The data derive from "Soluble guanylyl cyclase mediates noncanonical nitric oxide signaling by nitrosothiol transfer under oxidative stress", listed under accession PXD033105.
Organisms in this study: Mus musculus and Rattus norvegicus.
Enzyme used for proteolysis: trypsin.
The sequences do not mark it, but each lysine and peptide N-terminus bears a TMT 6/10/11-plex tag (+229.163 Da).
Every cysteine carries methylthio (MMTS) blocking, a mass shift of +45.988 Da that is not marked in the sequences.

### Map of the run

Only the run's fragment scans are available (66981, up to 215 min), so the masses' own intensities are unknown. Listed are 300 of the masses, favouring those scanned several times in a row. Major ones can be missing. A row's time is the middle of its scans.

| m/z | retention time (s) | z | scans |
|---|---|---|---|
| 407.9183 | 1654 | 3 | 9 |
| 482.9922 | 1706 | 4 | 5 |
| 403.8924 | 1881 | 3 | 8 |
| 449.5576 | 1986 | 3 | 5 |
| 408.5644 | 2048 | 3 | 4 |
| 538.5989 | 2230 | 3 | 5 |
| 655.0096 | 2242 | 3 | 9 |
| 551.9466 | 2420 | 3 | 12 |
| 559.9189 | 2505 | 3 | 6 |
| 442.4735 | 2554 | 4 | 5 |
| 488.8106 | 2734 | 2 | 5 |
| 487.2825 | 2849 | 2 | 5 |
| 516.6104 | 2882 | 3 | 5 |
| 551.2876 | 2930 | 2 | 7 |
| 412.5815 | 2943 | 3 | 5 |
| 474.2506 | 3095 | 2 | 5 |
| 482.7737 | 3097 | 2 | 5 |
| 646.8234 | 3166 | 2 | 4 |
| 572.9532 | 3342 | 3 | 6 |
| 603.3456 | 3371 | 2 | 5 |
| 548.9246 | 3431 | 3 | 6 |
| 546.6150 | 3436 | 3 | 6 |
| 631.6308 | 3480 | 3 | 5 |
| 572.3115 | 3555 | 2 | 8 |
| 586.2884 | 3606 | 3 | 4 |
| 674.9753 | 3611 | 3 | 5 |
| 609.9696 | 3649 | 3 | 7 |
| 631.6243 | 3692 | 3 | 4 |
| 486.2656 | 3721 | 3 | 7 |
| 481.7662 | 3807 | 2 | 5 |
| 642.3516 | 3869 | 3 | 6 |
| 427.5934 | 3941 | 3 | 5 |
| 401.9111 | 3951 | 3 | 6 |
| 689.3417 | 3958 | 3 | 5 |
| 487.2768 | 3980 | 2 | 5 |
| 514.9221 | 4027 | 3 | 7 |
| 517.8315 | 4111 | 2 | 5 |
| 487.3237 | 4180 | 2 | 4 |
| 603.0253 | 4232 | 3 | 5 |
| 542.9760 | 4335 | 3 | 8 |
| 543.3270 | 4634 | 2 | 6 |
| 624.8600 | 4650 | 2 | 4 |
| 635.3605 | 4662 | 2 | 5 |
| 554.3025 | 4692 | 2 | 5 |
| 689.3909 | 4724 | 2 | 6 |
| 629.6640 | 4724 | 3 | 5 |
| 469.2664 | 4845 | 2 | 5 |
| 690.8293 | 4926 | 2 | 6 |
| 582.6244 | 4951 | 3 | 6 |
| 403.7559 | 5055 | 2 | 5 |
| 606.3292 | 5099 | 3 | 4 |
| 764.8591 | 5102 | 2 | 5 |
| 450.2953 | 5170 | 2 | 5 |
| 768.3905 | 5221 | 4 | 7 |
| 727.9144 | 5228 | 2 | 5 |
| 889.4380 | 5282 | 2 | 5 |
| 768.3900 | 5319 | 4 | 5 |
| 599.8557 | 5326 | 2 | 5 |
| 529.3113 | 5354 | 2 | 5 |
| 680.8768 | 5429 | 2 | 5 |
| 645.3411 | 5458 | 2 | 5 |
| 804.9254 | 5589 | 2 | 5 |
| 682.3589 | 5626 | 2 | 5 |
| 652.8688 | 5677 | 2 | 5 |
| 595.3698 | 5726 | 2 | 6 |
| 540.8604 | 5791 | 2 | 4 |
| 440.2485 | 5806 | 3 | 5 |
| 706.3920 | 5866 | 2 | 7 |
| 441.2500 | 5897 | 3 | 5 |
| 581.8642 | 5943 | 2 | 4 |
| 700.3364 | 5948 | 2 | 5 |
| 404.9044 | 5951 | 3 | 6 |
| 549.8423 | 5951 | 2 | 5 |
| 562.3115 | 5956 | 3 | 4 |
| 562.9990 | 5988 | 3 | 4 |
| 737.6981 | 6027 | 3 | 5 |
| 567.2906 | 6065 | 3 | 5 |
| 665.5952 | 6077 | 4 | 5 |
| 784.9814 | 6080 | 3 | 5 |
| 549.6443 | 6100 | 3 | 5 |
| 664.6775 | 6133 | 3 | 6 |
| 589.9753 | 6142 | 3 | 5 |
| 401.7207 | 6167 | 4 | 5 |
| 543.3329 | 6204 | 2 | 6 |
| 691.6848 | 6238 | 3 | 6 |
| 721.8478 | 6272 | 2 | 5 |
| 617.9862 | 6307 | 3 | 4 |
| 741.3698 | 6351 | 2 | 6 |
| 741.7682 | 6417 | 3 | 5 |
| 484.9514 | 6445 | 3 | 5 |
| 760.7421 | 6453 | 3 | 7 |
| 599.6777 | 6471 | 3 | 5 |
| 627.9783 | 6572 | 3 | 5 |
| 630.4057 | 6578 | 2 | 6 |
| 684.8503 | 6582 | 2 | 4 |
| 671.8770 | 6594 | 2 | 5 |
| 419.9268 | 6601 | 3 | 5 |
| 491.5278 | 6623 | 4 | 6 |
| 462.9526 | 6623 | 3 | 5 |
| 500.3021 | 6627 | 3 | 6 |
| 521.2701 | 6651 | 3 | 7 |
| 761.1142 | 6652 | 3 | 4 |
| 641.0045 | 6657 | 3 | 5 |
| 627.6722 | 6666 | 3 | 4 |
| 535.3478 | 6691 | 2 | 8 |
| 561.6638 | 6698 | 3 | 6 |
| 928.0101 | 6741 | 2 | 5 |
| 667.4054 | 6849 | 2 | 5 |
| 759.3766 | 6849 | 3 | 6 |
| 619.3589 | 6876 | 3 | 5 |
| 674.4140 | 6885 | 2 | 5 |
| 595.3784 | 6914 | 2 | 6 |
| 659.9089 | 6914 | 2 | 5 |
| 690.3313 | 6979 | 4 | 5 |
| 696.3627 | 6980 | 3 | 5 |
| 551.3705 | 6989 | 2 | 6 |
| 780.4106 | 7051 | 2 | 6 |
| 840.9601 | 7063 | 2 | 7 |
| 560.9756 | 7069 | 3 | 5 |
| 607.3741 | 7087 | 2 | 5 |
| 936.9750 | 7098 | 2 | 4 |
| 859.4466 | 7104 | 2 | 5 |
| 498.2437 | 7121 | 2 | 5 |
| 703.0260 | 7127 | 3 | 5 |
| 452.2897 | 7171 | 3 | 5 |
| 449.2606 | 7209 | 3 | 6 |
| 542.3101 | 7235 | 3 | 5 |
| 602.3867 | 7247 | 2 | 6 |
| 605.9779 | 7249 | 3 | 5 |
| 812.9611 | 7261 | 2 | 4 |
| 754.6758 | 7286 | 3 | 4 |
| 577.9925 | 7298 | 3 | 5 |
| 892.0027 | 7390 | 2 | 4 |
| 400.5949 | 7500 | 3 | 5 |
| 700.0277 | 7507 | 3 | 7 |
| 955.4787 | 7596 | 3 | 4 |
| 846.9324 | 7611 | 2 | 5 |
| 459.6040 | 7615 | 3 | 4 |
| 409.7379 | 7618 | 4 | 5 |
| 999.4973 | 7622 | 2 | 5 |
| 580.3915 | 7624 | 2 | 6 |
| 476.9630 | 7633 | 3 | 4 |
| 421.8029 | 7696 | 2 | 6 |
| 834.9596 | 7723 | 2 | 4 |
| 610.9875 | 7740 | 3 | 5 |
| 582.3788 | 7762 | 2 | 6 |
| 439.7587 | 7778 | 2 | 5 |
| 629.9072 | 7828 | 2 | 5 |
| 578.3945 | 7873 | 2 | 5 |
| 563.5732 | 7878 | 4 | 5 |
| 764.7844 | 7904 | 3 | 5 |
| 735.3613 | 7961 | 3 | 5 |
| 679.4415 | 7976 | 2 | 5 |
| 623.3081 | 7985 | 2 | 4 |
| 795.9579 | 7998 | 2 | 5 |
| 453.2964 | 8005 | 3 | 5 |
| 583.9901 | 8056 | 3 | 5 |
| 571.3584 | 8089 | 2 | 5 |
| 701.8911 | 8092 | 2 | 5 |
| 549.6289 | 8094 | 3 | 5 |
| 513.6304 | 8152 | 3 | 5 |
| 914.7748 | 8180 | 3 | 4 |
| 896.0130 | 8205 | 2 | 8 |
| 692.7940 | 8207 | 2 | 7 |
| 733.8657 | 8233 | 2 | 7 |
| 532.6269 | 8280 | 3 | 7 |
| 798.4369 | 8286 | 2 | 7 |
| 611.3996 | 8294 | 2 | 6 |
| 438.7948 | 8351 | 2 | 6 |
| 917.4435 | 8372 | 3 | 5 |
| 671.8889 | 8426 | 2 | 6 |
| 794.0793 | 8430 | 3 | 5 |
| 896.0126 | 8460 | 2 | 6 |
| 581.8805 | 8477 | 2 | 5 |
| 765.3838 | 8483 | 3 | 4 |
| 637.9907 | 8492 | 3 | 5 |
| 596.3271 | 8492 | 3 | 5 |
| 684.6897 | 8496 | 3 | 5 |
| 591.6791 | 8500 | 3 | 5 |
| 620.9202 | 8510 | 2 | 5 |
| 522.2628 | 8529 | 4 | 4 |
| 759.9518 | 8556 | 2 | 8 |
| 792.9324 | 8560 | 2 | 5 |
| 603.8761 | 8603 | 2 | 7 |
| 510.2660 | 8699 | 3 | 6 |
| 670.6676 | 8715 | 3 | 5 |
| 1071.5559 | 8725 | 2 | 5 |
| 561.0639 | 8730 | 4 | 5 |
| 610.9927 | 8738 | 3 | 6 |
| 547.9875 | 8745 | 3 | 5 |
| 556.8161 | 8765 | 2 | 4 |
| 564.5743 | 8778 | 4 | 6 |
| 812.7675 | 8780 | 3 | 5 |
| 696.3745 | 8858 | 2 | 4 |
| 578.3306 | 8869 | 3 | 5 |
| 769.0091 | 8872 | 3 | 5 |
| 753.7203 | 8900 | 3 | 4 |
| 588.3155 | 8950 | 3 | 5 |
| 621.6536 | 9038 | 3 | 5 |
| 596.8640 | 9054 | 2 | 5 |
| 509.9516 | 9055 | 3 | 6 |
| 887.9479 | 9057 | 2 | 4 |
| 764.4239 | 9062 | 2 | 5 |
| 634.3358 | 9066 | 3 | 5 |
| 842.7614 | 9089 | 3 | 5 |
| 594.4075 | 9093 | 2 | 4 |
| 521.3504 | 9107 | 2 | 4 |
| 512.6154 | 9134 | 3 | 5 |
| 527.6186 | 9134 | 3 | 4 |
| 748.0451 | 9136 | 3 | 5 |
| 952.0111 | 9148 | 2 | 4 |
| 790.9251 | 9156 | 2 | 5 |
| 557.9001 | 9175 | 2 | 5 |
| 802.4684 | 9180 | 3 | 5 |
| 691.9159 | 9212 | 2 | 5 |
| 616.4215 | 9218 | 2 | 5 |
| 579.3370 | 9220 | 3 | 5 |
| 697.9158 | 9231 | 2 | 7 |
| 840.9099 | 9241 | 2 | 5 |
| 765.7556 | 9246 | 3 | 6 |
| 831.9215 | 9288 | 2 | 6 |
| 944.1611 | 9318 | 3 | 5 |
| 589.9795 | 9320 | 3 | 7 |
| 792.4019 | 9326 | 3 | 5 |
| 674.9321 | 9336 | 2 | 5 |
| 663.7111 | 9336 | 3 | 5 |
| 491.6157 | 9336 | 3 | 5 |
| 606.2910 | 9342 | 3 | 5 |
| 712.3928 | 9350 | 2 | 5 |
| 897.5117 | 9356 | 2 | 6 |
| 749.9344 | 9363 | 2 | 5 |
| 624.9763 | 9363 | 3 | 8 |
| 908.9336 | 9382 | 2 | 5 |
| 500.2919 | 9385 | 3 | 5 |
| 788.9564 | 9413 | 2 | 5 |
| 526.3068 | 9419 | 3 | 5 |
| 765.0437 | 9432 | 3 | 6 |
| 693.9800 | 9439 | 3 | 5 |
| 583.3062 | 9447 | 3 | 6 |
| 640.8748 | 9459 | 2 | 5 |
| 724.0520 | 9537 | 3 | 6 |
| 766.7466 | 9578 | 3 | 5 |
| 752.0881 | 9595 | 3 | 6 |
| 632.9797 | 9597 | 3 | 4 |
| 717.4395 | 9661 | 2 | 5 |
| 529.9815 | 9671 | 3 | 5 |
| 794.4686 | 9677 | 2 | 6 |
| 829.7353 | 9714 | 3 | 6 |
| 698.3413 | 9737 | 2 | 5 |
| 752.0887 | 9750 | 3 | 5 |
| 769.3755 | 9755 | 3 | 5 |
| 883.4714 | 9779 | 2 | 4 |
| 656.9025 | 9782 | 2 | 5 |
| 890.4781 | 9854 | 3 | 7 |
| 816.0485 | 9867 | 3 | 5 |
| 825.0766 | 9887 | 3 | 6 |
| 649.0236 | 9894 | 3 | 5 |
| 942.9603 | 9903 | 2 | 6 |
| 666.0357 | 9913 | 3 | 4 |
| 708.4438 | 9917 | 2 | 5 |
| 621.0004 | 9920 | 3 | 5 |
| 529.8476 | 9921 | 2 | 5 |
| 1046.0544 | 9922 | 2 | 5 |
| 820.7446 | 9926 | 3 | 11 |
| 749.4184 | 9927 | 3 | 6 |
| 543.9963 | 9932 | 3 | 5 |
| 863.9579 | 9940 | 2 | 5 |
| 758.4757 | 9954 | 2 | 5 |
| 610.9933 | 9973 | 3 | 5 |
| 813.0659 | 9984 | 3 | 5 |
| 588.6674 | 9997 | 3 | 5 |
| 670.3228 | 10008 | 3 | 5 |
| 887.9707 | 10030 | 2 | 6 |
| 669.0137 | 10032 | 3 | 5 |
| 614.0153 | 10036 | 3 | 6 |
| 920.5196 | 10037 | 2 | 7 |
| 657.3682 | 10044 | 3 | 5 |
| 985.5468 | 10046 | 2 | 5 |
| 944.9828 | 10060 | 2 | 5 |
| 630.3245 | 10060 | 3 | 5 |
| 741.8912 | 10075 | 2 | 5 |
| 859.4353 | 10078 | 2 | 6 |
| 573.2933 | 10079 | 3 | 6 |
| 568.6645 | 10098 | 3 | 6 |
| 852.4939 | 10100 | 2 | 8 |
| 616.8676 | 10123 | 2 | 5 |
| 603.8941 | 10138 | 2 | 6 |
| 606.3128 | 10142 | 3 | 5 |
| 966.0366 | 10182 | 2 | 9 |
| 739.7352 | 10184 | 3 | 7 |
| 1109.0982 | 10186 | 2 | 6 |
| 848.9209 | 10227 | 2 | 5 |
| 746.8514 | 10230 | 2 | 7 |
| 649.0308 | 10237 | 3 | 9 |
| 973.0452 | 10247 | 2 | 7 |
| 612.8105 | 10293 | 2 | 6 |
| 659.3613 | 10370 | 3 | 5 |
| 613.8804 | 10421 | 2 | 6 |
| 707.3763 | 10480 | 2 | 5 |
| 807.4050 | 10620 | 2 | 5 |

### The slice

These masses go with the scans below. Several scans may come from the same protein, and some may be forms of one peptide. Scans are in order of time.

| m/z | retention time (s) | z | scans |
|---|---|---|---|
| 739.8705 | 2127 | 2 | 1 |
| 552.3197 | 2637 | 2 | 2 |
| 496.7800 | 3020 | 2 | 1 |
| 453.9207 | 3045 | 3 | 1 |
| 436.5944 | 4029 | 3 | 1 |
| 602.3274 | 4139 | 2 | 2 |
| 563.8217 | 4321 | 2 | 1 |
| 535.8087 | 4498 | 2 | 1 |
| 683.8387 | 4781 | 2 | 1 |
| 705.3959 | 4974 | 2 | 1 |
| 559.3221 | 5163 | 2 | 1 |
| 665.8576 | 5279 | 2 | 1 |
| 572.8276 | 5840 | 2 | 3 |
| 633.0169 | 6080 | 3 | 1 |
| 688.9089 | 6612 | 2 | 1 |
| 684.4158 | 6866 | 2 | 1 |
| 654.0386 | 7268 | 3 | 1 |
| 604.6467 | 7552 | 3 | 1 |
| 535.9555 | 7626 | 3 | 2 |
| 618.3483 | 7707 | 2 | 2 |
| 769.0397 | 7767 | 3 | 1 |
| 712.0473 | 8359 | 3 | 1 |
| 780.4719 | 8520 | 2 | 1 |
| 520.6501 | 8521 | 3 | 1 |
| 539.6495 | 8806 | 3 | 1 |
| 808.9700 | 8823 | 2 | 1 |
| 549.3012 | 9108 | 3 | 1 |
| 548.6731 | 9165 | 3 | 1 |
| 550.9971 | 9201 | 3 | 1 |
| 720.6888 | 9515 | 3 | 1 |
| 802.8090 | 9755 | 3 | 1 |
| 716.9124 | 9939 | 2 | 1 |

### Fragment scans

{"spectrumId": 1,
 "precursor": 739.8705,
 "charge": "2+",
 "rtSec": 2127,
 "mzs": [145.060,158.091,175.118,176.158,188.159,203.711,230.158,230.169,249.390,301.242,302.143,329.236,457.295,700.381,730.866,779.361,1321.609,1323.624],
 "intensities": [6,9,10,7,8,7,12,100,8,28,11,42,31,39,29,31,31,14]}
Assignment: VQQDTQSSGGSR
How sure: 90%
Protein: Latent-transforming growth factor beta-binding protein 1 (Ltbp1, Q00918, Rattus norvegicus)
Peaks accounted for: y1 175.118 | y8 779.361 | b1 329.236 | b2 457.295 | b4 700.381 | y1-17 158.091 | y3-17 302.143 | a1 301.242 | parent-18(2+) 730.866 | internal SG 145.060 | tag ion 230.169

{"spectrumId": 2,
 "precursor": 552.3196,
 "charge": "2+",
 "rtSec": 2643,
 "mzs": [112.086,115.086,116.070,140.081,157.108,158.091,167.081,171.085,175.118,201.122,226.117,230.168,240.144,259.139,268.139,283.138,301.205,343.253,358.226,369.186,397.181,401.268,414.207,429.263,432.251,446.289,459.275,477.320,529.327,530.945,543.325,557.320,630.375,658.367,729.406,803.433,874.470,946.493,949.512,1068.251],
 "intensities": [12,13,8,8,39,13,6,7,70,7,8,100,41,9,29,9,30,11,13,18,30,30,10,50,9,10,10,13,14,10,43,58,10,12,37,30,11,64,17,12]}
Assignment: AGAQTAVTR
How sure: 99%
Protein: Latent-transforming growth factor beta-binding protein 1 (Ltbp1, Q00918, Rattus norvegicus)
Peaks accounted for: y1 175.118 | y8 803.433 | b1 301.205 | b2 358.226 | b3 429.263 | b4 557.320 | b5 658.367 | b6 729.406 | y1-18 157.108 | y1-17 158.091 | y2-17 259.139 | a3 401.268 | a4 529.327 | a5 630.375 | internal VT 201.122 | immonium R-17 112.086 | tag ion 230.168

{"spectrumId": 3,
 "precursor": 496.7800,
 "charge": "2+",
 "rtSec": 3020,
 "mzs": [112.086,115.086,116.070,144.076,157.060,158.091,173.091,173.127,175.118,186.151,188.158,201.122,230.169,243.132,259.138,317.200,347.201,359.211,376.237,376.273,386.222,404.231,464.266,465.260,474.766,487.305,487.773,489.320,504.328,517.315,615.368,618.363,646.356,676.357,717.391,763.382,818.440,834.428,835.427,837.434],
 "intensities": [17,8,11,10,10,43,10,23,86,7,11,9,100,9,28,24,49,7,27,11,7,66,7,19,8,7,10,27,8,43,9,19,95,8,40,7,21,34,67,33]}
Assignment: SSLEATR
How sure: 99%
Protein: Microtubule-actin cross-linking factor 1 (Macf1, D3ZHV2, Rattus norvegicus)
Peaks accounted for: y1 175.118 | y3 347.201 | y6 676.357 | b1 317.200 | b2 404.231 | b3 517.315 | b4 646.356 | b5 717.391 | b6 818.440 | y1-17 158.091 | y2-17 259.138 | b2-18 386.222 | a2 376.237 | a3 489.320 | a4 618.363 | parent-18(2+) 487.773 | internal AT 173.091 | internal SL-28 173.127 | internal SL 201.122 | internal LE 243.132 | immonium R-17 112.086 | tag ion 230.169

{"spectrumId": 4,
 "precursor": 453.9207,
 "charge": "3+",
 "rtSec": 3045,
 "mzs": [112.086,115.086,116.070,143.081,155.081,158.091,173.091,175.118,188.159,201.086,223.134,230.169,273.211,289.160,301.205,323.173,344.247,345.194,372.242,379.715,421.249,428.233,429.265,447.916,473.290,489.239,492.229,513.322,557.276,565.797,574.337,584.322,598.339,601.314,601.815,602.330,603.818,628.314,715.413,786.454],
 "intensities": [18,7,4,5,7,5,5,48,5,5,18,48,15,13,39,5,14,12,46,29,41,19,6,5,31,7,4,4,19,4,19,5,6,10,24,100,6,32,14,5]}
Assignment: AATELAENRR
How sure: 99%
Protein: Microtubule-actin cross-linking factor 1 (Macf1, D3ZHV2, Rattus norvegicus)
Peaks accounted for: y1 175.118 | y3(2+) 223.134 | y5(2+) 323.173 | y6(2+) 379.715 | b1 301.205 | b2 372.242 | b3 473.290 | b4 602.330 | b5 715.413 | b6 786.454 | y1-17 158.091 | y3-17 428.233 | y4-17 557.276 | y5-17 628.314 | b4-18 584.322 | a1 273.211 | a2 344.247 | a4 574.337 | parent-18(3+) 447.916 | internal AT-18 155.081 | internal AT 173.091 | internal AE 201.086 | immonium R-17 112.086 | tag ion 230.169

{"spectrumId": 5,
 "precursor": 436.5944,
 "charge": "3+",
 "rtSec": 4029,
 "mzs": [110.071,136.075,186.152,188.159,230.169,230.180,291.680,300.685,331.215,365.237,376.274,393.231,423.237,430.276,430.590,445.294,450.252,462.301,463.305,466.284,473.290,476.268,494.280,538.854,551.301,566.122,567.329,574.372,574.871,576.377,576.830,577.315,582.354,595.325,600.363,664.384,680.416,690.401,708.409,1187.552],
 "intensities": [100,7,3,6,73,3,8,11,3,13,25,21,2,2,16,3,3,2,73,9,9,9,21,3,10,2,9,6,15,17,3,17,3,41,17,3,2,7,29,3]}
Assignment: YTTLHSK
How sure: 99%
Protein: Microtubule-actin cross-linking factor 1 (Macf1, D3ZHV2, Rattus norvegicus)
Peaks accounted for: y1 376.274 | y2 463.305 | y3 600.363 | y3(2+) 300.685 | b1 393.231 | b2 494.280 | b3 595.325 | b4 708.409 | b5(2+) 423.237 | y2-18 445.294 | y3-18 582.354 | y3-18(2+) 291.680 | b2-18 476.268 | b3-18 577.315 | b4-18 690.401 | a1 365.237 | a2 466.284 | a3 567.329 | a4 680.416 | parent-18(3+) 430.590 | immonium H 110.071 | immonium Y 136.075 | tag ion 230.169

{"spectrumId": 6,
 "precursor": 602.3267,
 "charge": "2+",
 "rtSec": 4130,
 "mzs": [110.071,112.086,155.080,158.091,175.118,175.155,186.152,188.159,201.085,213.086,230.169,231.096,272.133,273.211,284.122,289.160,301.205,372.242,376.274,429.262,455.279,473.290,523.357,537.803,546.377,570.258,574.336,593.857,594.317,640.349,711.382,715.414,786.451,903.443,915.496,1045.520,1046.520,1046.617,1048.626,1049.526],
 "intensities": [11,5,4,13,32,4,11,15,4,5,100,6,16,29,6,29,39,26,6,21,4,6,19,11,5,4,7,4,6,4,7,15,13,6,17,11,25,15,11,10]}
Compared with scan 4, the neutral mass is about 156.10 Da lighter. Shared peaks include that scan's b1, b2, b3, b5, b6 and y1.
Assignment: AATELAENR
How sure: 99%
Protein: Microtubule-actin cross-linking factor 1 (Macf1, D3ZHV2, Rattus norvegicus)
Peaks accounted for: y1 175.118 | y2 289.160 | y8 903.443 | b1 301.205 | b2 372.242 | b3 473.290 | b5 715.414 | b6 786.451 | b7 915.496 | y1-17 158.091 | y2-17 272.133 | b3-18 455.279 | a1 273.211 | internal AE 201.085 | internal TE-18 213.086 | internal TE 231.096 | immonium R-17 112.086 | tag ion 230.169

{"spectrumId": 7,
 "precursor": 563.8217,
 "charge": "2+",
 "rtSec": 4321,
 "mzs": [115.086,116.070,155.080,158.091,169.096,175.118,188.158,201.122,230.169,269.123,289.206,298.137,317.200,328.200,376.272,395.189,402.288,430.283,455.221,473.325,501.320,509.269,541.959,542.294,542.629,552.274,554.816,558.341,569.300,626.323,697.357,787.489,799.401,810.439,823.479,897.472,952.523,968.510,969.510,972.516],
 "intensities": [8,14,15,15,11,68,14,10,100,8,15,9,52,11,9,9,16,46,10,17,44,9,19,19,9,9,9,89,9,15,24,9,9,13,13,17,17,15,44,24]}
Assignment: SLAGPPAER
How sure: 99%
Protein: Latent-transforming growth factor beta-binding protein 1 (Ltbp1, Q00918, Rattus norvegicus)
Peaks accounted for: y1 175.118 | y5 569.300 | y6 626.323 | y7 697.357 | y8 810.439 | b1 317.200 | b2 430.283 | b3 501.320 | b4 558.341 | b7 823.479 | b8 952.523 | y1-17 158.091 | y4-17 455.221 | y5-17 552.274 | a1 289.206 | a2 402.288 | a3 473.325 | parent-18(2+) 554.816 | internal GP 155.080 | internal PA 169.096 | internal PAE 298.137 | internal PPAE 395.189 | tag ion 230.169

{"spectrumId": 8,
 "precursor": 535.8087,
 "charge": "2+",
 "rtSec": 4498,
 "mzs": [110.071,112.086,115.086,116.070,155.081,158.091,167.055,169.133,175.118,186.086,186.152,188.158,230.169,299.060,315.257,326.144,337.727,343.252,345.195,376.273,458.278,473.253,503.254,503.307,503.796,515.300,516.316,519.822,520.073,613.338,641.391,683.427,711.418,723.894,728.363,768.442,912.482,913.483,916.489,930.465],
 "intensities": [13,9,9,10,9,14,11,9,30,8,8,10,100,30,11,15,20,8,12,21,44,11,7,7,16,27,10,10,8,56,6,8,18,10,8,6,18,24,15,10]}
Assignment: IDGPVGQR
How sure: 99%
Protein: Latent-transforming growth factor beta-binding protein 1 (Ltbp1, Q00918, Rattus norvegicus)
Peaks accounted for: y1 175.118 | y6 613.338 | y7 728.363 | b1 343.252 | b2 458.278 | b3 515.300 | b5 711.418 | b6 768.442 | y1-17 158.091 | a1 315.257 | a5 683.427 | immonium R-17 112.086 | tag ion 230.169

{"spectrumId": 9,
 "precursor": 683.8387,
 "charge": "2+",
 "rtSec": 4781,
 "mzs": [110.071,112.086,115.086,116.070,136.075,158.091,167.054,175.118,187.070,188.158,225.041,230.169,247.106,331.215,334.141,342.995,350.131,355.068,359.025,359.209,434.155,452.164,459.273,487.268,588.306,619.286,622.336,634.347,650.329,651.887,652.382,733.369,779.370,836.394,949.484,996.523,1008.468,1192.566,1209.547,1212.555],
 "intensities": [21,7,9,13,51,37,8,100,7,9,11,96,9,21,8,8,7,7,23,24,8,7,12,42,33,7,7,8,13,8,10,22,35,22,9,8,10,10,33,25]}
Assignment: EQYEGLQDR
How sure: 99%
Protein: Microtubule-actin cross-linking factor 1 (Macf1, D3ZHV2, Rattus norvegicus)
Peaks accounted for: y1 175.118 | y5 588.306 | y8 1008.468 | b1 359.209 | b2 487.268 | b3 650.329 | b4 779.370 | b5 836.394 | b6 949.484 | b8 1192.566 | y1-17 158.091 | a1 331.215 | a2 459.273 | a3 622.336 | internal EG 187.070 | internal YEG 350.131 | immonium R-17 112.086 | immonium Y 136.075 | tag ion 230.169

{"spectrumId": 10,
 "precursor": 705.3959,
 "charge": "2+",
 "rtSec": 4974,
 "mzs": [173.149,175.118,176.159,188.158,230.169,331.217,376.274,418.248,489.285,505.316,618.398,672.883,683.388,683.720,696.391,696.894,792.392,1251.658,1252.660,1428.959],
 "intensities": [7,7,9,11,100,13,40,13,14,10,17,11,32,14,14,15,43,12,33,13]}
Assignment: TSASTDIEK
How sure: 99%
Protein: Microtubule-actin cross-linking factor 1 (Macf1, D3ZHV2, Rattus norvegicus)
Peaks accounted for: y1 376.274 | y2 505.316 | y3 618.398 | b1 331.217 | b2 418.248 | b3 489.285 | b6 792.392 | parent-18(2+) 696.391 | tag ion 230.169 | parent-18(2+) 13C 696.894

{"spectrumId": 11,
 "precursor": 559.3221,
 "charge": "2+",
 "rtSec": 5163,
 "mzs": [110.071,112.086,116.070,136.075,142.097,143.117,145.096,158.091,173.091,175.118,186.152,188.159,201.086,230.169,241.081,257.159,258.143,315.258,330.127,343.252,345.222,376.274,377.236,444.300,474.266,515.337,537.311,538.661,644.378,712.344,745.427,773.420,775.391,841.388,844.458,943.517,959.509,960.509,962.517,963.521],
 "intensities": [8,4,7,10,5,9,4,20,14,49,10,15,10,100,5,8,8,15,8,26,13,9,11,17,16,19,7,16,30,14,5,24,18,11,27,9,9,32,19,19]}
Assignment: LTAEEAVR
How sure: 99%
Protein: a variant or close relative of Microtubule-actin cross-linking factor 1 (Macf1, D3ZHV2, Rattus norvegicus)
Peaks accounted for: y1 175.118 | y3 345.222 | y4 474.266 | y7 775.391 | b1 343.252 | b2 444.300 | b3 515.337 | b4 644.378 | b5 773.420 | b6 844.458 | b7 943.517 | y1-17 158.091 | y2-17 257.159 | a1 315.258 | a5 745.427 | internal TA-28 145.096 | internal TA 173.091 | internal AE 201.086 | internal AEE 330.127 | immonium R-17 112.086 | tag ion 230.169

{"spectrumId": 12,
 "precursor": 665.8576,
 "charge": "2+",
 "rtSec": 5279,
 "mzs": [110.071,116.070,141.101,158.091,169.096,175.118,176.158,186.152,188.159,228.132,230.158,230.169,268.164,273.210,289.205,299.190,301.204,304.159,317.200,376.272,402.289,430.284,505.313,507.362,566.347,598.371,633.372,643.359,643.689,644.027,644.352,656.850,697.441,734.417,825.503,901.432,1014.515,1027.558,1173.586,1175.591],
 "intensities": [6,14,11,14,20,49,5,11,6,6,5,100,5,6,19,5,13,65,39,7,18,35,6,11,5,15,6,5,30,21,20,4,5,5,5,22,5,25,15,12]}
Assignment: SLPAVQSDER
How sure: 99%
Protein: DNA primase large subunit (Prim2, O89044, Rattus norvegicus)
Peaks accounted for: y1 175.118 | y2 304.159 | y8 901.432 | y9 1014.515 | b1 317.200 | b2 430.284 | b4 598.371 | b5 697.441 | b6 825.503 | b8 1027.558 | y1-17 158.091 | a1 289.205 | a2 402.289 | parent-18(2+) 656.850 | internal PA-28 141.101 | internal PA 169.096 | internal VQ 228.132 | internal PAV 268.164 | tag ion 230.169

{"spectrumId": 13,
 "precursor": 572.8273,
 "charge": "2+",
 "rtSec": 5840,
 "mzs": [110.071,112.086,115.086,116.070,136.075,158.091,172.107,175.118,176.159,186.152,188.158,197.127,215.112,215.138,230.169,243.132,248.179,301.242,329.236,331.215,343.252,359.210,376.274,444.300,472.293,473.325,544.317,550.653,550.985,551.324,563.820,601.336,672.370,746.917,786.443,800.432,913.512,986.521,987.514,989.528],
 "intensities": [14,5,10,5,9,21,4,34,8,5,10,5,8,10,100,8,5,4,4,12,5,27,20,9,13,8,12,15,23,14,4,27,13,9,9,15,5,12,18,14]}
Assignment: ELEAQLGR
How sure: 99%
Protein: Centrosomal protein CCDC61 (Ccdc61, A0JPP8, Rattus norvegicus)
Peaks accounted for: y1 175.118 | y5 544.317 | y7 786.443 | b1 359.210 | b2 472.293 | b3 601.336 | b4 672.370 | b5 800.432 | b6 913.512 | y1-17 158.091 | y2-17 215.112 | a1 331.215 | a2 444.300 | parent-18(2+) 563.820 | immonium R-17 112.086 | tag ion 230.169

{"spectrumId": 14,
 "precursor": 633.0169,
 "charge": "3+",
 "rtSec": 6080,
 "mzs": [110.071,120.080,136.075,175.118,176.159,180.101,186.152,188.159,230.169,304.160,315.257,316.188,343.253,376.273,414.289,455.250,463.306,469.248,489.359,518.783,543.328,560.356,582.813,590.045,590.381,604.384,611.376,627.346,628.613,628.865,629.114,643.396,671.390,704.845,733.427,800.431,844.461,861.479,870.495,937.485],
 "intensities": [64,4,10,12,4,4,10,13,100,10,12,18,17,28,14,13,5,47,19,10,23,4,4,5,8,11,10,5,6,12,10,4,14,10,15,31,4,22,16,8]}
Assignment: IAEQEHVQEDLK
How sure: 99%
Protein: Microtubule-actin cross-linking factor 1 (Macf1, D3ZHV2, Rattus norvegicus)
Peaks accounted for: y1 376.273 | y2 489.359 | y3 604.384 | y4 733.427 | y5 861.479 | b1 343.253 | b2 414.289 | b3 543.328 | b4 671.390 | b5 800.431 | b6 937.485 | b6(2+) 469.248 | b7(2+) 518.783 | b8(2+) 582.813 | b10(2+) 704.845 | y5-17 844.461 | a1 315.257 | a4 643.396 | parent-17(3+) 627.346 | immonium H 110.071 | tag ion 230.169

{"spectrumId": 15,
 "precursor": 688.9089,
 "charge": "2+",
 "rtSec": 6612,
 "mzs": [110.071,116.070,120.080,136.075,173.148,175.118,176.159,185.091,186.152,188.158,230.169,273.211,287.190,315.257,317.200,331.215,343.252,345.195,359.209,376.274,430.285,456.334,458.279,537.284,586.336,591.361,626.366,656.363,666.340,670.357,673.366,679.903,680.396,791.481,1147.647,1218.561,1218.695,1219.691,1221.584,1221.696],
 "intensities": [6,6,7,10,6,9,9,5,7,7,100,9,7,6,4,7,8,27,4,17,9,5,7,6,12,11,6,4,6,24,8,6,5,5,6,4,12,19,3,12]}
Assignment: DLQSISQK
How sure: 99%
Protein: Microtubule-actin cross-linking factor 1 (Macf1, D3ZHV2, Rattus norvegicus)
Peaks accounted for: y1 376.274 | y3 591.361 | y5 791.481 | b1 345.195 | b2 458.279 | b3 586.336 | b4 673.366 | a1 317.200 | a2 430.285 | parent-18(2+) 679.903 | parent-17(2+) 680.396 | tag ion 230.169

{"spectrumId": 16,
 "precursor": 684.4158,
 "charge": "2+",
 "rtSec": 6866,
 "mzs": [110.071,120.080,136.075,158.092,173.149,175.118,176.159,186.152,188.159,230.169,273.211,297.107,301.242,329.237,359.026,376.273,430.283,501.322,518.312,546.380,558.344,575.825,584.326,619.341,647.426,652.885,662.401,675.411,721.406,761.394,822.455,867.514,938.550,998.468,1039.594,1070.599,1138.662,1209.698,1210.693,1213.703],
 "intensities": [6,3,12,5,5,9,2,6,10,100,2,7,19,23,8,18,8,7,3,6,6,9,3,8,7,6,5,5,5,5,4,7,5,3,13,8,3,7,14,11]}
Assignment: VTAGYTGIK
How sure: 99%
Protein: Microtubule-actin cross-linking factor 1 (Macf1, D3ZHV2, Rattus norvegicus)
Peaks accounted for: y1 376.273 | y3 546.380 | y4 647.426 | y6 867.514 | y7 938.550 | y8 1039.594 | b1 329.237 | b2 430.283 | b3 501.322 | b4 558.344 | b5 721.406 | b6 822.455 | a1 301.242 | parent-18(2+) 675.411 | immonium Y 136.075 | tag ion 230.169

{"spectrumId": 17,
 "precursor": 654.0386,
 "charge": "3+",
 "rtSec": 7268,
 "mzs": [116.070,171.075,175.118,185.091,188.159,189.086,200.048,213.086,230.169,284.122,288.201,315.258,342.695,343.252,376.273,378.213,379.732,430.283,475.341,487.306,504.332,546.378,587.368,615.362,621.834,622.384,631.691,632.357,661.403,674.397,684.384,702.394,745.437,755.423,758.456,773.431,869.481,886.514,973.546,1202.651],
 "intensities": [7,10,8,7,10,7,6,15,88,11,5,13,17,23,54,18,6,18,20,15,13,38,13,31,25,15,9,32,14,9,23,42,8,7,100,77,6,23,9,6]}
Assignment: LSGQSAISTQPDAVK
How sure: 99%
Protein: Microtubule-actin cross-linking factor 1 (Macf1, D3ZHV2, Rattus norvegicus)
Peaks accounted for: y1 376.273 | y2 475.341 | y3 546.378 | y4 661.403 | y5 758.456 | y5(2+) 379.732 | b1 343.252 | b2 430.283 | b3 487.306 | b4 615.362 | b5 702.394 | b6 773.431 | b7 886.514 | b8 973.546 | b10 1202.651 | b5-18 684.384 | b6-18 755.423 | b7-17 869.481 | a1 315.258 | a4 587.368 | a5 674.397 | a6 745.437 | internal ST-18 171.075 | internal PD-28 185.091 | internal ST 189.086 | internal PD 213.086 | internal PDA 284.122 | tag ion 230.169

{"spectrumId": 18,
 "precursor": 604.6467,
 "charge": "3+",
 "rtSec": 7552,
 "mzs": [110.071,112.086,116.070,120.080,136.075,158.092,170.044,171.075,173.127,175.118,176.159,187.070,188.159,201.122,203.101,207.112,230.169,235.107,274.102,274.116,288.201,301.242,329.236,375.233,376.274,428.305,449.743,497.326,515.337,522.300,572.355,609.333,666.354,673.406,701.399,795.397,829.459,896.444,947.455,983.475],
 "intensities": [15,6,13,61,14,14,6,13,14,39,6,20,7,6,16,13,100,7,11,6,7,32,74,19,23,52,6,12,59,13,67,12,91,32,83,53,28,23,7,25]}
Assignment: VVSGEQSTEGSFSLR
How sure: 99%
Protein: Latent-transforming growth factor beta-binding protein 1 (Ltbp1, Q00918, Rattus norvegicus)
Peaks accounted for: y1 175.118 | y2 288.201 | y3 375.233 | y4 522.300 | y5 609.333 | y6 666.354 | y7 795.397 | y8 896.444 | y9 983.475 | b1 329.236 | b2 428.305 | b3 515.337 | b4 572.355 | b5 701.399 | b6 829.459 | y1-17 158.092 | b3-18 497.326 | a1 301.242 | a5 673.406 | internal SL-28 173.127 | internal GE 187.070 | internal SL 201.122 | internal SF-28 207.112 | internal SF 235.107 | internal SGE 274.102 | immonium R-17 112.086 | immonium F 120.080 | tag ion 230.169

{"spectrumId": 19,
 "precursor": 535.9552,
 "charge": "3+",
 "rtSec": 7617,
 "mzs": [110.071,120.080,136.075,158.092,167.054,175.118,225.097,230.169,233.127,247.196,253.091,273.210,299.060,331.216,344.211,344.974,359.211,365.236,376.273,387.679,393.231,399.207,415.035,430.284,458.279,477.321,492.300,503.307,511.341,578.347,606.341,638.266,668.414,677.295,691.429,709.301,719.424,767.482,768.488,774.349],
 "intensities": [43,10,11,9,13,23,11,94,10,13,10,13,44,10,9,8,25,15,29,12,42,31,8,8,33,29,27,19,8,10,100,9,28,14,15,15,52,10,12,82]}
Assignment: YVNLLPYDHSR
How sure: 50%
Close rivals: YVNILPYDHSR 50%
These differ only by I and L, which have the same mass.
Protein: Receptor-type tyrosine-protein phosphatase alpha (Ptpra, Q03348, Rattus norvegicus)
Peaks accounted for (first sequence): y1 175.118 | y3 399.207 | y5 677.295 | y6 774.349 | y6(2+) 387.679 | b1 393.231 | b2 492.300 | b3 606.341 | b4 719.424 | y1-17 158.092 | a1 365.236 | a3 578.347 | a4 691.429 | internal HS 225.097 | internal DH 253.091 | immonium H 110.071 | immonium Y 136.075 | tag ion 230.169

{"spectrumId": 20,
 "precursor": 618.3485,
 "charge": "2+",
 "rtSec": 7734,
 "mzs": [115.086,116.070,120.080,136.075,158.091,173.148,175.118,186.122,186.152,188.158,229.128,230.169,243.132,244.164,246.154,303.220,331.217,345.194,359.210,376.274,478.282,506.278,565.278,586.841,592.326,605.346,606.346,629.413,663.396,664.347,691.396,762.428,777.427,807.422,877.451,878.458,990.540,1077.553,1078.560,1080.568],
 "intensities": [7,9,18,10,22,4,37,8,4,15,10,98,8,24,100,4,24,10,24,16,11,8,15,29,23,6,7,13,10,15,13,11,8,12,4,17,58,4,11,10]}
Assignment: TFNVALDAR
How sure: 99%
Protein: Latent-transforming growth factor beta-binding protein 1 (Ltbp1, Q00918, Rattus norvegicus)
Peaks accounted for: y1 175.118 | y2 246.154 | b1 331.217 | b2 478.282 | b3 592.326 | b4 691.396 | b5 762.428 | b7 990.540 | y1-17 158.091 | y2-17 229.128 | a1 303.220 | a4 663.396 | immonium F 120.080 | tag ion 230.169

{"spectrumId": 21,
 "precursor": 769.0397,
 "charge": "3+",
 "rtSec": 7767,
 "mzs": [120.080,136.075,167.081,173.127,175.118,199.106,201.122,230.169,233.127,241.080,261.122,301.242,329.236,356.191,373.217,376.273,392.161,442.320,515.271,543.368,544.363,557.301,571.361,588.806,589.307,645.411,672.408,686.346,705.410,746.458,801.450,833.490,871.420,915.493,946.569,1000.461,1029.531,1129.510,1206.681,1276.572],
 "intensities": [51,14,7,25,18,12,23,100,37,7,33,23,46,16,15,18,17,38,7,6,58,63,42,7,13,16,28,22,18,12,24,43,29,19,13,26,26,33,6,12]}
Assignment: VLETENNFEEGQEPSPTR
How sure: 99%
Protein: Microtubule-actin cross-linking factor 1 (Macf1, D3ZHV2, Rattus norvegicus)
Peaks accounted for: y1 175.118 | y3 373.217 | y5 557.301 | y6 686.346 | y8 871.420 | y9 1000.461 | y10 1129.510 | y11 1276.572 | b1 329.236 | b2 442.320 | b3 571.361 | b4 672.408 | b5 801.450 | b6 915.493 | b7 1029.531 | y3-17 356.191 | a1 301.242 | a3 543.368 | internal PT 199.106 | immonium F 120.080 | tag ion 230.169

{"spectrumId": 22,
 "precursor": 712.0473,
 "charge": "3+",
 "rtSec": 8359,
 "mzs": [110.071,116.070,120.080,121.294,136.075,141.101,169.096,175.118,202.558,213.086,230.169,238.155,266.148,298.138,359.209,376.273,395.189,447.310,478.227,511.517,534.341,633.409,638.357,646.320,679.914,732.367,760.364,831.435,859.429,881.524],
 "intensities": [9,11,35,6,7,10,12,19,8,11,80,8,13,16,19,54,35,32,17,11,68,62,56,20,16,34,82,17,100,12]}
Assignment: ETEGNVPPAETFVSAK
How sure: 99%
Protein: Microtubule-actin cross-linking factor 1 (Macf1, D3ZHV2, Rattus norvegicus)
Peaks accounted for: y1 376.273 | y2 447.310 | y3 534.341 | y4 633.409 | y6 881.524 | y10(2+) 638.357 | b1 359.209 | b4 646.320 | b5 760.364 | b6 859.429 | a5 732.367 | a6 831.435 | internal PA-28 141.101 | internal PA 169.096 | internal PPA 266.148 | internal PAE 298.138 | internal PPAE 395.189 | immonium F 120.080 | tag ion 230.169

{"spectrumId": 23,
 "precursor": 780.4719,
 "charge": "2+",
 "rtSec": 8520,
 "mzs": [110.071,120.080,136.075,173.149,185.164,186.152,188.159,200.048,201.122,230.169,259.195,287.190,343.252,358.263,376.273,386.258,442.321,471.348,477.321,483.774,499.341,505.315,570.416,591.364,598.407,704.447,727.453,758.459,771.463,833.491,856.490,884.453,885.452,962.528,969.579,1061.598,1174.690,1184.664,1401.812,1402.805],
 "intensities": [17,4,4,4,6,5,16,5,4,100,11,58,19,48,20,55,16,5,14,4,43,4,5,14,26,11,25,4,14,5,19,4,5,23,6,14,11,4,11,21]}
Assignment: GVLVEEINTK
How sure: 99%
Protein: Microtubule-actin cross-linking factor 1 (Macf1, D3ZHV2, Rattus norvegicus)
Peaks accounted for: y1 376.273 | y2 477.321 | y3 591.364 | y4 704.447 | y5 833.491 | y6 962.528 | y7 1061.598 | y8 1174.690 | b1 287.190 | b2 386.258 | b3 499.341 | b4 598.407 | b5 727.453 | b6 856.490 | b7 969.579 | b9 1184.664 | a1 259.195 | a2 358.263 | a3 471.348 | a4 570.416 | parent-18(2+) 771.463 | tag ion 230.169

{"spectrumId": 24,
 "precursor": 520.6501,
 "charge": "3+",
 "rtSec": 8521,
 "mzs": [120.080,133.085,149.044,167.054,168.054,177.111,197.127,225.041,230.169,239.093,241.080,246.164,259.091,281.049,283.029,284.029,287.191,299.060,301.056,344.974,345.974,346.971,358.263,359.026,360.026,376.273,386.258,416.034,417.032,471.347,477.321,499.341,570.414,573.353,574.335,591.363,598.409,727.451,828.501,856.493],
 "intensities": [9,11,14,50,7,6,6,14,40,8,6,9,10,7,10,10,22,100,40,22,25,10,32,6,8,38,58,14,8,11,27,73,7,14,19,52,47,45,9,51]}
The same neutral mass as scan 23, in a different charge state and at about the same time. Shared peaks include scan 23's b2, b3, b4, b5, b6, y1, y2 and y3.
Assignment: GVLVEEINTK
How sure: 99%
Protein: Microtubule-actin cross-linking factor 1 (Macf1, D3ZHV2, Rattus norvegicus)
Peaks accounted for: y1 376.273 | y2 477.321 | y3 591.363 | b1 287.191 | b2 386.258 | b3 499.341 | b4 598.409 | b5 727.451 | b6 856.493 | y3-18 573.353 | y3-17 574.335 | a2 358.263 | a3 471.347 | a4 570.414 | a6 828.501 | internal EE-18 241.080 | internal EE 259.091 | tag ion 230.169

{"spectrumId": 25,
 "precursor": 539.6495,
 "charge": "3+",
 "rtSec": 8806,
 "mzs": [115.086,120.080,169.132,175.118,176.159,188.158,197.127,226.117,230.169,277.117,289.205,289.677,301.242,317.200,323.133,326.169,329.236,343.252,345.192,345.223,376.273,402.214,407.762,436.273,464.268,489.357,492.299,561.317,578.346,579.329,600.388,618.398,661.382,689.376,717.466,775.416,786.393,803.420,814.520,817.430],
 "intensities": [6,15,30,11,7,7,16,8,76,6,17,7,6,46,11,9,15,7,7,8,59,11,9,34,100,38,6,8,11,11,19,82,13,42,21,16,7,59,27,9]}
Assignment: SFPQNPVELK
How sure: 99%
Protein: Microtubule-actin cross-linking factor 1 (Macf1, D3ZHV2, Rattus norvegicus)
Peaks accounted for: y1 376.273 | y2 489.357 | y3 618.398 | y4 717.466 | y5 814.520 | y5(2+) 407.762 | b1 317.200 | b2 464.268 | b3 561.317 | b4 689.376 | b5 803.420 | y3-18 600.388 | b5-17 786.393 | a1 289.205 | a2 436.273 | a4 661.382 | internal PV-28 169.132 | internal PV 197.127 | internal PQ 226.117 | internal PVE 326.169 | immonium F 120.080 | tag ion 230.169

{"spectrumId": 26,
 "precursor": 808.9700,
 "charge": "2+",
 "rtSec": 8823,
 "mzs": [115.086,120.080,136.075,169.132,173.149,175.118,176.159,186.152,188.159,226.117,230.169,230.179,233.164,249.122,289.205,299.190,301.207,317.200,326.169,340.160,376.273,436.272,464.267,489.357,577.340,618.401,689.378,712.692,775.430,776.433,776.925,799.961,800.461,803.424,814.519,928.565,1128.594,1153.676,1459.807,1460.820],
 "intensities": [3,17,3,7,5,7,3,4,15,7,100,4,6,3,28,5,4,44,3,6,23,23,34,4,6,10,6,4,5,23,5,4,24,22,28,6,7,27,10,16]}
The same neutral mass as scan 25, at another charge and at about the same time. The peaks in common include scan 25's b1, b2, b4, b5, y1, y2, y3 and y5.
Assignment: SFPQNPVELK
How sure: 99%
Protein: Microtubule-actin cross-linking factor 1 (Macf1, D3ZHV2, Rattus norvegicus)
Peaks accounted for: y1 376.273 | y2 489.357 | y3 618.401 | y5 814.519 | y6 928.565 | y8 1153.676 | y8(2+) 577.340 | b1 317.200 | b2 464.267 | b4 689.378 | b5 803.424 | b8 1128.594 | a1 289.205 | a2 436.272 | a5 775.430 | parent-18(2+) 799.961 | parent-17(2+) 800.461 | internal PQ 226.117 | internal PVE 326.169 | internal PQN 340.160 | immonium F 120.080 | tag ion 230.169

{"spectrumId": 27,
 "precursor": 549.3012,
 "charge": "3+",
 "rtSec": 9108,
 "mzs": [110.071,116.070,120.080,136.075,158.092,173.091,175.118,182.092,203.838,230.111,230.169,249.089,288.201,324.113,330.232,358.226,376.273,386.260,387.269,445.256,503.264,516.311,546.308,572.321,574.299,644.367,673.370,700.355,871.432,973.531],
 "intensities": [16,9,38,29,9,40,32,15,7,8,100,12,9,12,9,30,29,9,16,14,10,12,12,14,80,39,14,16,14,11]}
Assignment: QSEVESIQEVLR
How sure: 99%
Protein: Microtubule-actin cross-linking factor 1 (Macf1, D3ZHV2, Rattus norvegicus)
Peaks accounted for: y1 175.118 | y2 288.201 | y3 387.269 | y4 516.311 | y5 644.367 | y8 973.531 | b1 358.226 | b2 445.256 | b3 574.299 | b4 673.370 | y1-17 158.092 | b6-18 871.432 | a1 330.232 | a3 546.308 | tag ion 230.169

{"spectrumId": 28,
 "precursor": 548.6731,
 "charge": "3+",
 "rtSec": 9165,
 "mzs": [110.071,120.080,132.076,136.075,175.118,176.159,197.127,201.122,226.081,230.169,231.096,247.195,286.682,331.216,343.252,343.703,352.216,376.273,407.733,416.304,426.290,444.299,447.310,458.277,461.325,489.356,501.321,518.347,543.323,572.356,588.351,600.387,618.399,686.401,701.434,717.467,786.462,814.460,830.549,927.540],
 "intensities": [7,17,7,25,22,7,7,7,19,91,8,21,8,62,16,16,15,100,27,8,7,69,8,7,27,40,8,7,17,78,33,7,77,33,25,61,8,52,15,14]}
Assignment: TLQNQLVELK
How sure: 99%
Protein: Microtubule-actin cross-linking factor 1 (Macf1, D3ZHV2, Rattus norvegicus)
Peaks accounted for: y1 376.273 | y2 489.356 | y3 618.399 | y4 717.467 | y5 830.549 | b1 331.216 | b2 444.299 | b3 572.356 | b4 686.401 | b5 814.460 | b6 927.540 | y3-18 600.387 | b2-18 426.290 | a2 416.304 | a5 786.462 | tag ion 230.169

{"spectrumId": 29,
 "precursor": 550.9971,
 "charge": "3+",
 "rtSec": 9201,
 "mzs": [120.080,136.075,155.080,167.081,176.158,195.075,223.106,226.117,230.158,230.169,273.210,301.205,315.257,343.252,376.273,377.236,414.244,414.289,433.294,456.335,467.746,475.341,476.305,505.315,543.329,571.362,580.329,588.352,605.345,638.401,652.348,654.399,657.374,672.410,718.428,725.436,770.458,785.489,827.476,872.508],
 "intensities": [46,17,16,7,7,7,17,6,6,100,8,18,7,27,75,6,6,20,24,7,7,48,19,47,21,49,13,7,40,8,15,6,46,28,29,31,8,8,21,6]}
Assignment: AIENLGVSYVK
How sure: 99%
Protein: DNA primase large subunit (Prim2, O89044, Rattus norvegicus)
Peaks accounted for: y1 376.273 | y2 475.341 | y3 638.401 | y4 725.436 | b1 301.205 | b2 414.289 | b3 543.329 | b4 657.374 | b5 770.458 | b6 827.476 | a1 273.210 | immonium Y 136.075 | tag ion 230.169

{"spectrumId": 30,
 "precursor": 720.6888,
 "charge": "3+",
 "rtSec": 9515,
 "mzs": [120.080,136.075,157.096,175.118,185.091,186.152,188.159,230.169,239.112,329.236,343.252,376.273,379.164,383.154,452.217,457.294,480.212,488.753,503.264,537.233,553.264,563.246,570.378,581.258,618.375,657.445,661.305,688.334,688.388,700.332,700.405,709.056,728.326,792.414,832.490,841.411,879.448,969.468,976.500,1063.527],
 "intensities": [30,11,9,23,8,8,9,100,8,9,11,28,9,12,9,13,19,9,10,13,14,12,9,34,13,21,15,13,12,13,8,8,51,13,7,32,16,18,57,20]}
Assignment: CTTFLQQSPSGSSATTLR
How sure: 99%
Protein: Microtubule-actin cross-linking factor 1 (Macf1, D3ZHV2, Rattus norvegicus)
Peaks accounted for: y1 175.118 | y8 792.414 | y9 879.448 | y10 976.500 | y10(2+) 488.753 | y11 1063.527 | b1 379.164 | b2 480.212 | b3 581.258 | b4 728.326 | b5 841.411 | b6 969.468 | b3-18 563.246 | a2 452.217 | a3 553.264 | a4 700.332 | internal SP-28 157.096 | internal SP 185.091 | immonium F 120.080 | tag ion 230.169

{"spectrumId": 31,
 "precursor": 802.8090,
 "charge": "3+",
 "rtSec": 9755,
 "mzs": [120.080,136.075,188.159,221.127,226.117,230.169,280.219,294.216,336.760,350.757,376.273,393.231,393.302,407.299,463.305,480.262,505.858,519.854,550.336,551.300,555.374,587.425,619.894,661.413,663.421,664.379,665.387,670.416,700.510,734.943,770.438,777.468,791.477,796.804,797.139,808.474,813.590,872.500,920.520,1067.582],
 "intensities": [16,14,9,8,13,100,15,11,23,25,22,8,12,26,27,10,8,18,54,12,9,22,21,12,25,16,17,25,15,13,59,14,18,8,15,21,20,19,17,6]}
Assignment: KLLPQAETFEQLSSK
How sure: 99%
Protein: Microtubule-actin cross-linking factor 1 (Macf1, D3ZHV2, Rattus norvegicus)
Peaks accounted for: y1 376.273 | y2 463.305 | y3 550.336 | y4 663.421 | y5 791.477 | y6 920.520 | y7 1067.582 | b1 587.425 | b1(2+) 294.216 | b2 700.510 | b2(2+) 350.757 | b3 813.590 | b3(2+) 407.299 | b5(2+) 519.854 | b6(2+) 555.374 | b7(2+) 619.894 | b8(2+) 670.416 | b10(2+) 808.474 | b11(2+) 872.500 | b8-18(2+) 661.413 | b9-18(2+) 734.943 | parent-18(3+) 796.804 | parent-17(3+) 797.139 | internal PQ 226.117 | immonium F 120.080 | tag ion 230.169

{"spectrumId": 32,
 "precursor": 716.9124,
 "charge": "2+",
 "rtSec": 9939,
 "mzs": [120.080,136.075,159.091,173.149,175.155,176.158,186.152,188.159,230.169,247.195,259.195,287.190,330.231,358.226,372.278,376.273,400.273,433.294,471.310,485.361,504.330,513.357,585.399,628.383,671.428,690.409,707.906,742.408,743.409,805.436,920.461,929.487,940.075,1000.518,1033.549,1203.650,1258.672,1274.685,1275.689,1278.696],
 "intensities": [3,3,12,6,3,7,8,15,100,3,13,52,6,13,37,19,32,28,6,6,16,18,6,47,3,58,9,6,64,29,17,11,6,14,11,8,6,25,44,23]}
Assignment: GLLDDWAGK
How sure: 99%
Protein: Microtubule-actin cross-linking factor 1 (Macf1, D3ZHV2, Rattus norvegicus)
Peaks accounted for: y1 376.273 | y2 433.294 | y3 504.330 | y4 690.409 | y5 805.436 | y6 920.461 | y7 1033.549 | b1 287.190 | b2 400.273 | b3 513.357 | b4 628.383 | b5 743.409 | b6 929.487 | b7 1000.518 | a1 259.195 | a2 372.278 | a3 485.361 | parent-18(2+) 707.906 | immonium W 159.091 | tag ion 230.169

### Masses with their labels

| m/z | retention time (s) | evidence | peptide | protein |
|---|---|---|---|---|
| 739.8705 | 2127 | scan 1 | VQQDTQSSGGSR | Ltbp1 |
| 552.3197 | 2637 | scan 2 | AGAQTAVTR | Ltbp1 |
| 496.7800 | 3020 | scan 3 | SSLEATR | Macf1 |
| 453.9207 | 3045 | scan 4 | AATELAENRR | Macf1 |
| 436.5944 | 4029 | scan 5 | YTTLHSK | Macf1 |
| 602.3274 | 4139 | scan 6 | AATELAENR | Macf1 |
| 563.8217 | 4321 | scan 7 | SLAGPPAER | Ltbp1 |
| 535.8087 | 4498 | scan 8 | IDGPVGQR | Ltbp1 |
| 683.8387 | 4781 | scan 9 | EQYEGLQDR | Macf1 |
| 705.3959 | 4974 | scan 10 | TSASTDIEK | Macf1 |
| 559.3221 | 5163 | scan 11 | LTAEEAVR | a variant or close relative of Macf1 |
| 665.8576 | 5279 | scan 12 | SLPAVQSDER | Prim2 |
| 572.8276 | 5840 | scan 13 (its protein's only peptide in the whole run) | ELEAQLGR | Ccdc61 (rests on one peptide) |
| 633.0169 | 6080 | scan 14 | IAEQEHVQEDLK | Macf1 |
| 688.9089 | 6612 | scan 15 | DLQSISQK | Macf1 |
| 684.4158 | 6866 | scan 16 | VTAGYTGIK | Macf1 |
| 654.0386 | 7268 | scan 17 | LSGQSAISTQPDAVK | Macf1 |
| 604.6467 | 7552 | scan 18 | VVSGEQSTEGSFSLR | Ltbp1 |
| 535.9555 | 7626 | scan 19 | YVNLLPYDHSR (I or L uncertain) | Ptpra |
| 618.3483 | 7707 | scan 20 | TFNVALDAR | Ltbp1 |
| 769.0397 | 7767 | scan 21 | VLETENNFEEGQEPSPTR | Macf1 |
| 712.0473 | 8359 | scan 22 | ETEGNVPPAETFVSAK | Macf1 |
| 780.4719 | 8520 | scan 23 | GVLVEEINTK | Macf1 |
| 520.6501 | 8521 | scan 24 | GVLVEEINTK | Macf1 |
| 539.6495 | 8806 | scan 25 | SFPQNPVELK | Macf1 |
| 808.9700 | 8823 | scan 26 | SFPQNPVELK | Macf1 |
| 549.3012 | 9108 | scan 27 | QSEVESIQEVLR | Macf1 |
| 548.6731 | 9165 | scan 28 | TLQNQLVELK | Macf1 |
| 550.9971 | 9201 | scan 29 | AIENLGVSYVK | Prim2 |
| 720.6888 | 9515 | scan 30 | CTTFLQQSPSGSSATTLR | Macf1 |
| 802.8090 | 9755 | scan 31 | KLLPQAETFEQLSSK | Macf1 |
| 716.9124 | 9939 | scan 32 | GLLDDWAGK | Macf1 |

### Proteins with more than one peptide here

- Scans 1, 2, 7, 8, 18 and 20: 6 peptides of Latent-transforming growth factor beta-binding protein 1 (Ltbp1, Q00918, Rattus norvegicus). These scans cover residues 51-59, 71-79, 116-124, 137-148, 311-325 and 495-502 of its 1712 residues.
- Scans 3, 4, 5, 6, 9, 10, 11, 14, 15, 16, 17, 21, 22, 23, 24, 25, 26, 27, 28, 30, 31 and 32: 20 peptides of Microtubule-actin cross-linking factor 1 (Macf1, D3ZHV2, Rattus norvegicus) or of its close relatives.
- Scans 12 and 29: 2 peptides of DNA primase large subunit (Prim2, O89044, Rattus norvegicus). These scans cover residues 55-65 and 236-245 of its 507 residues.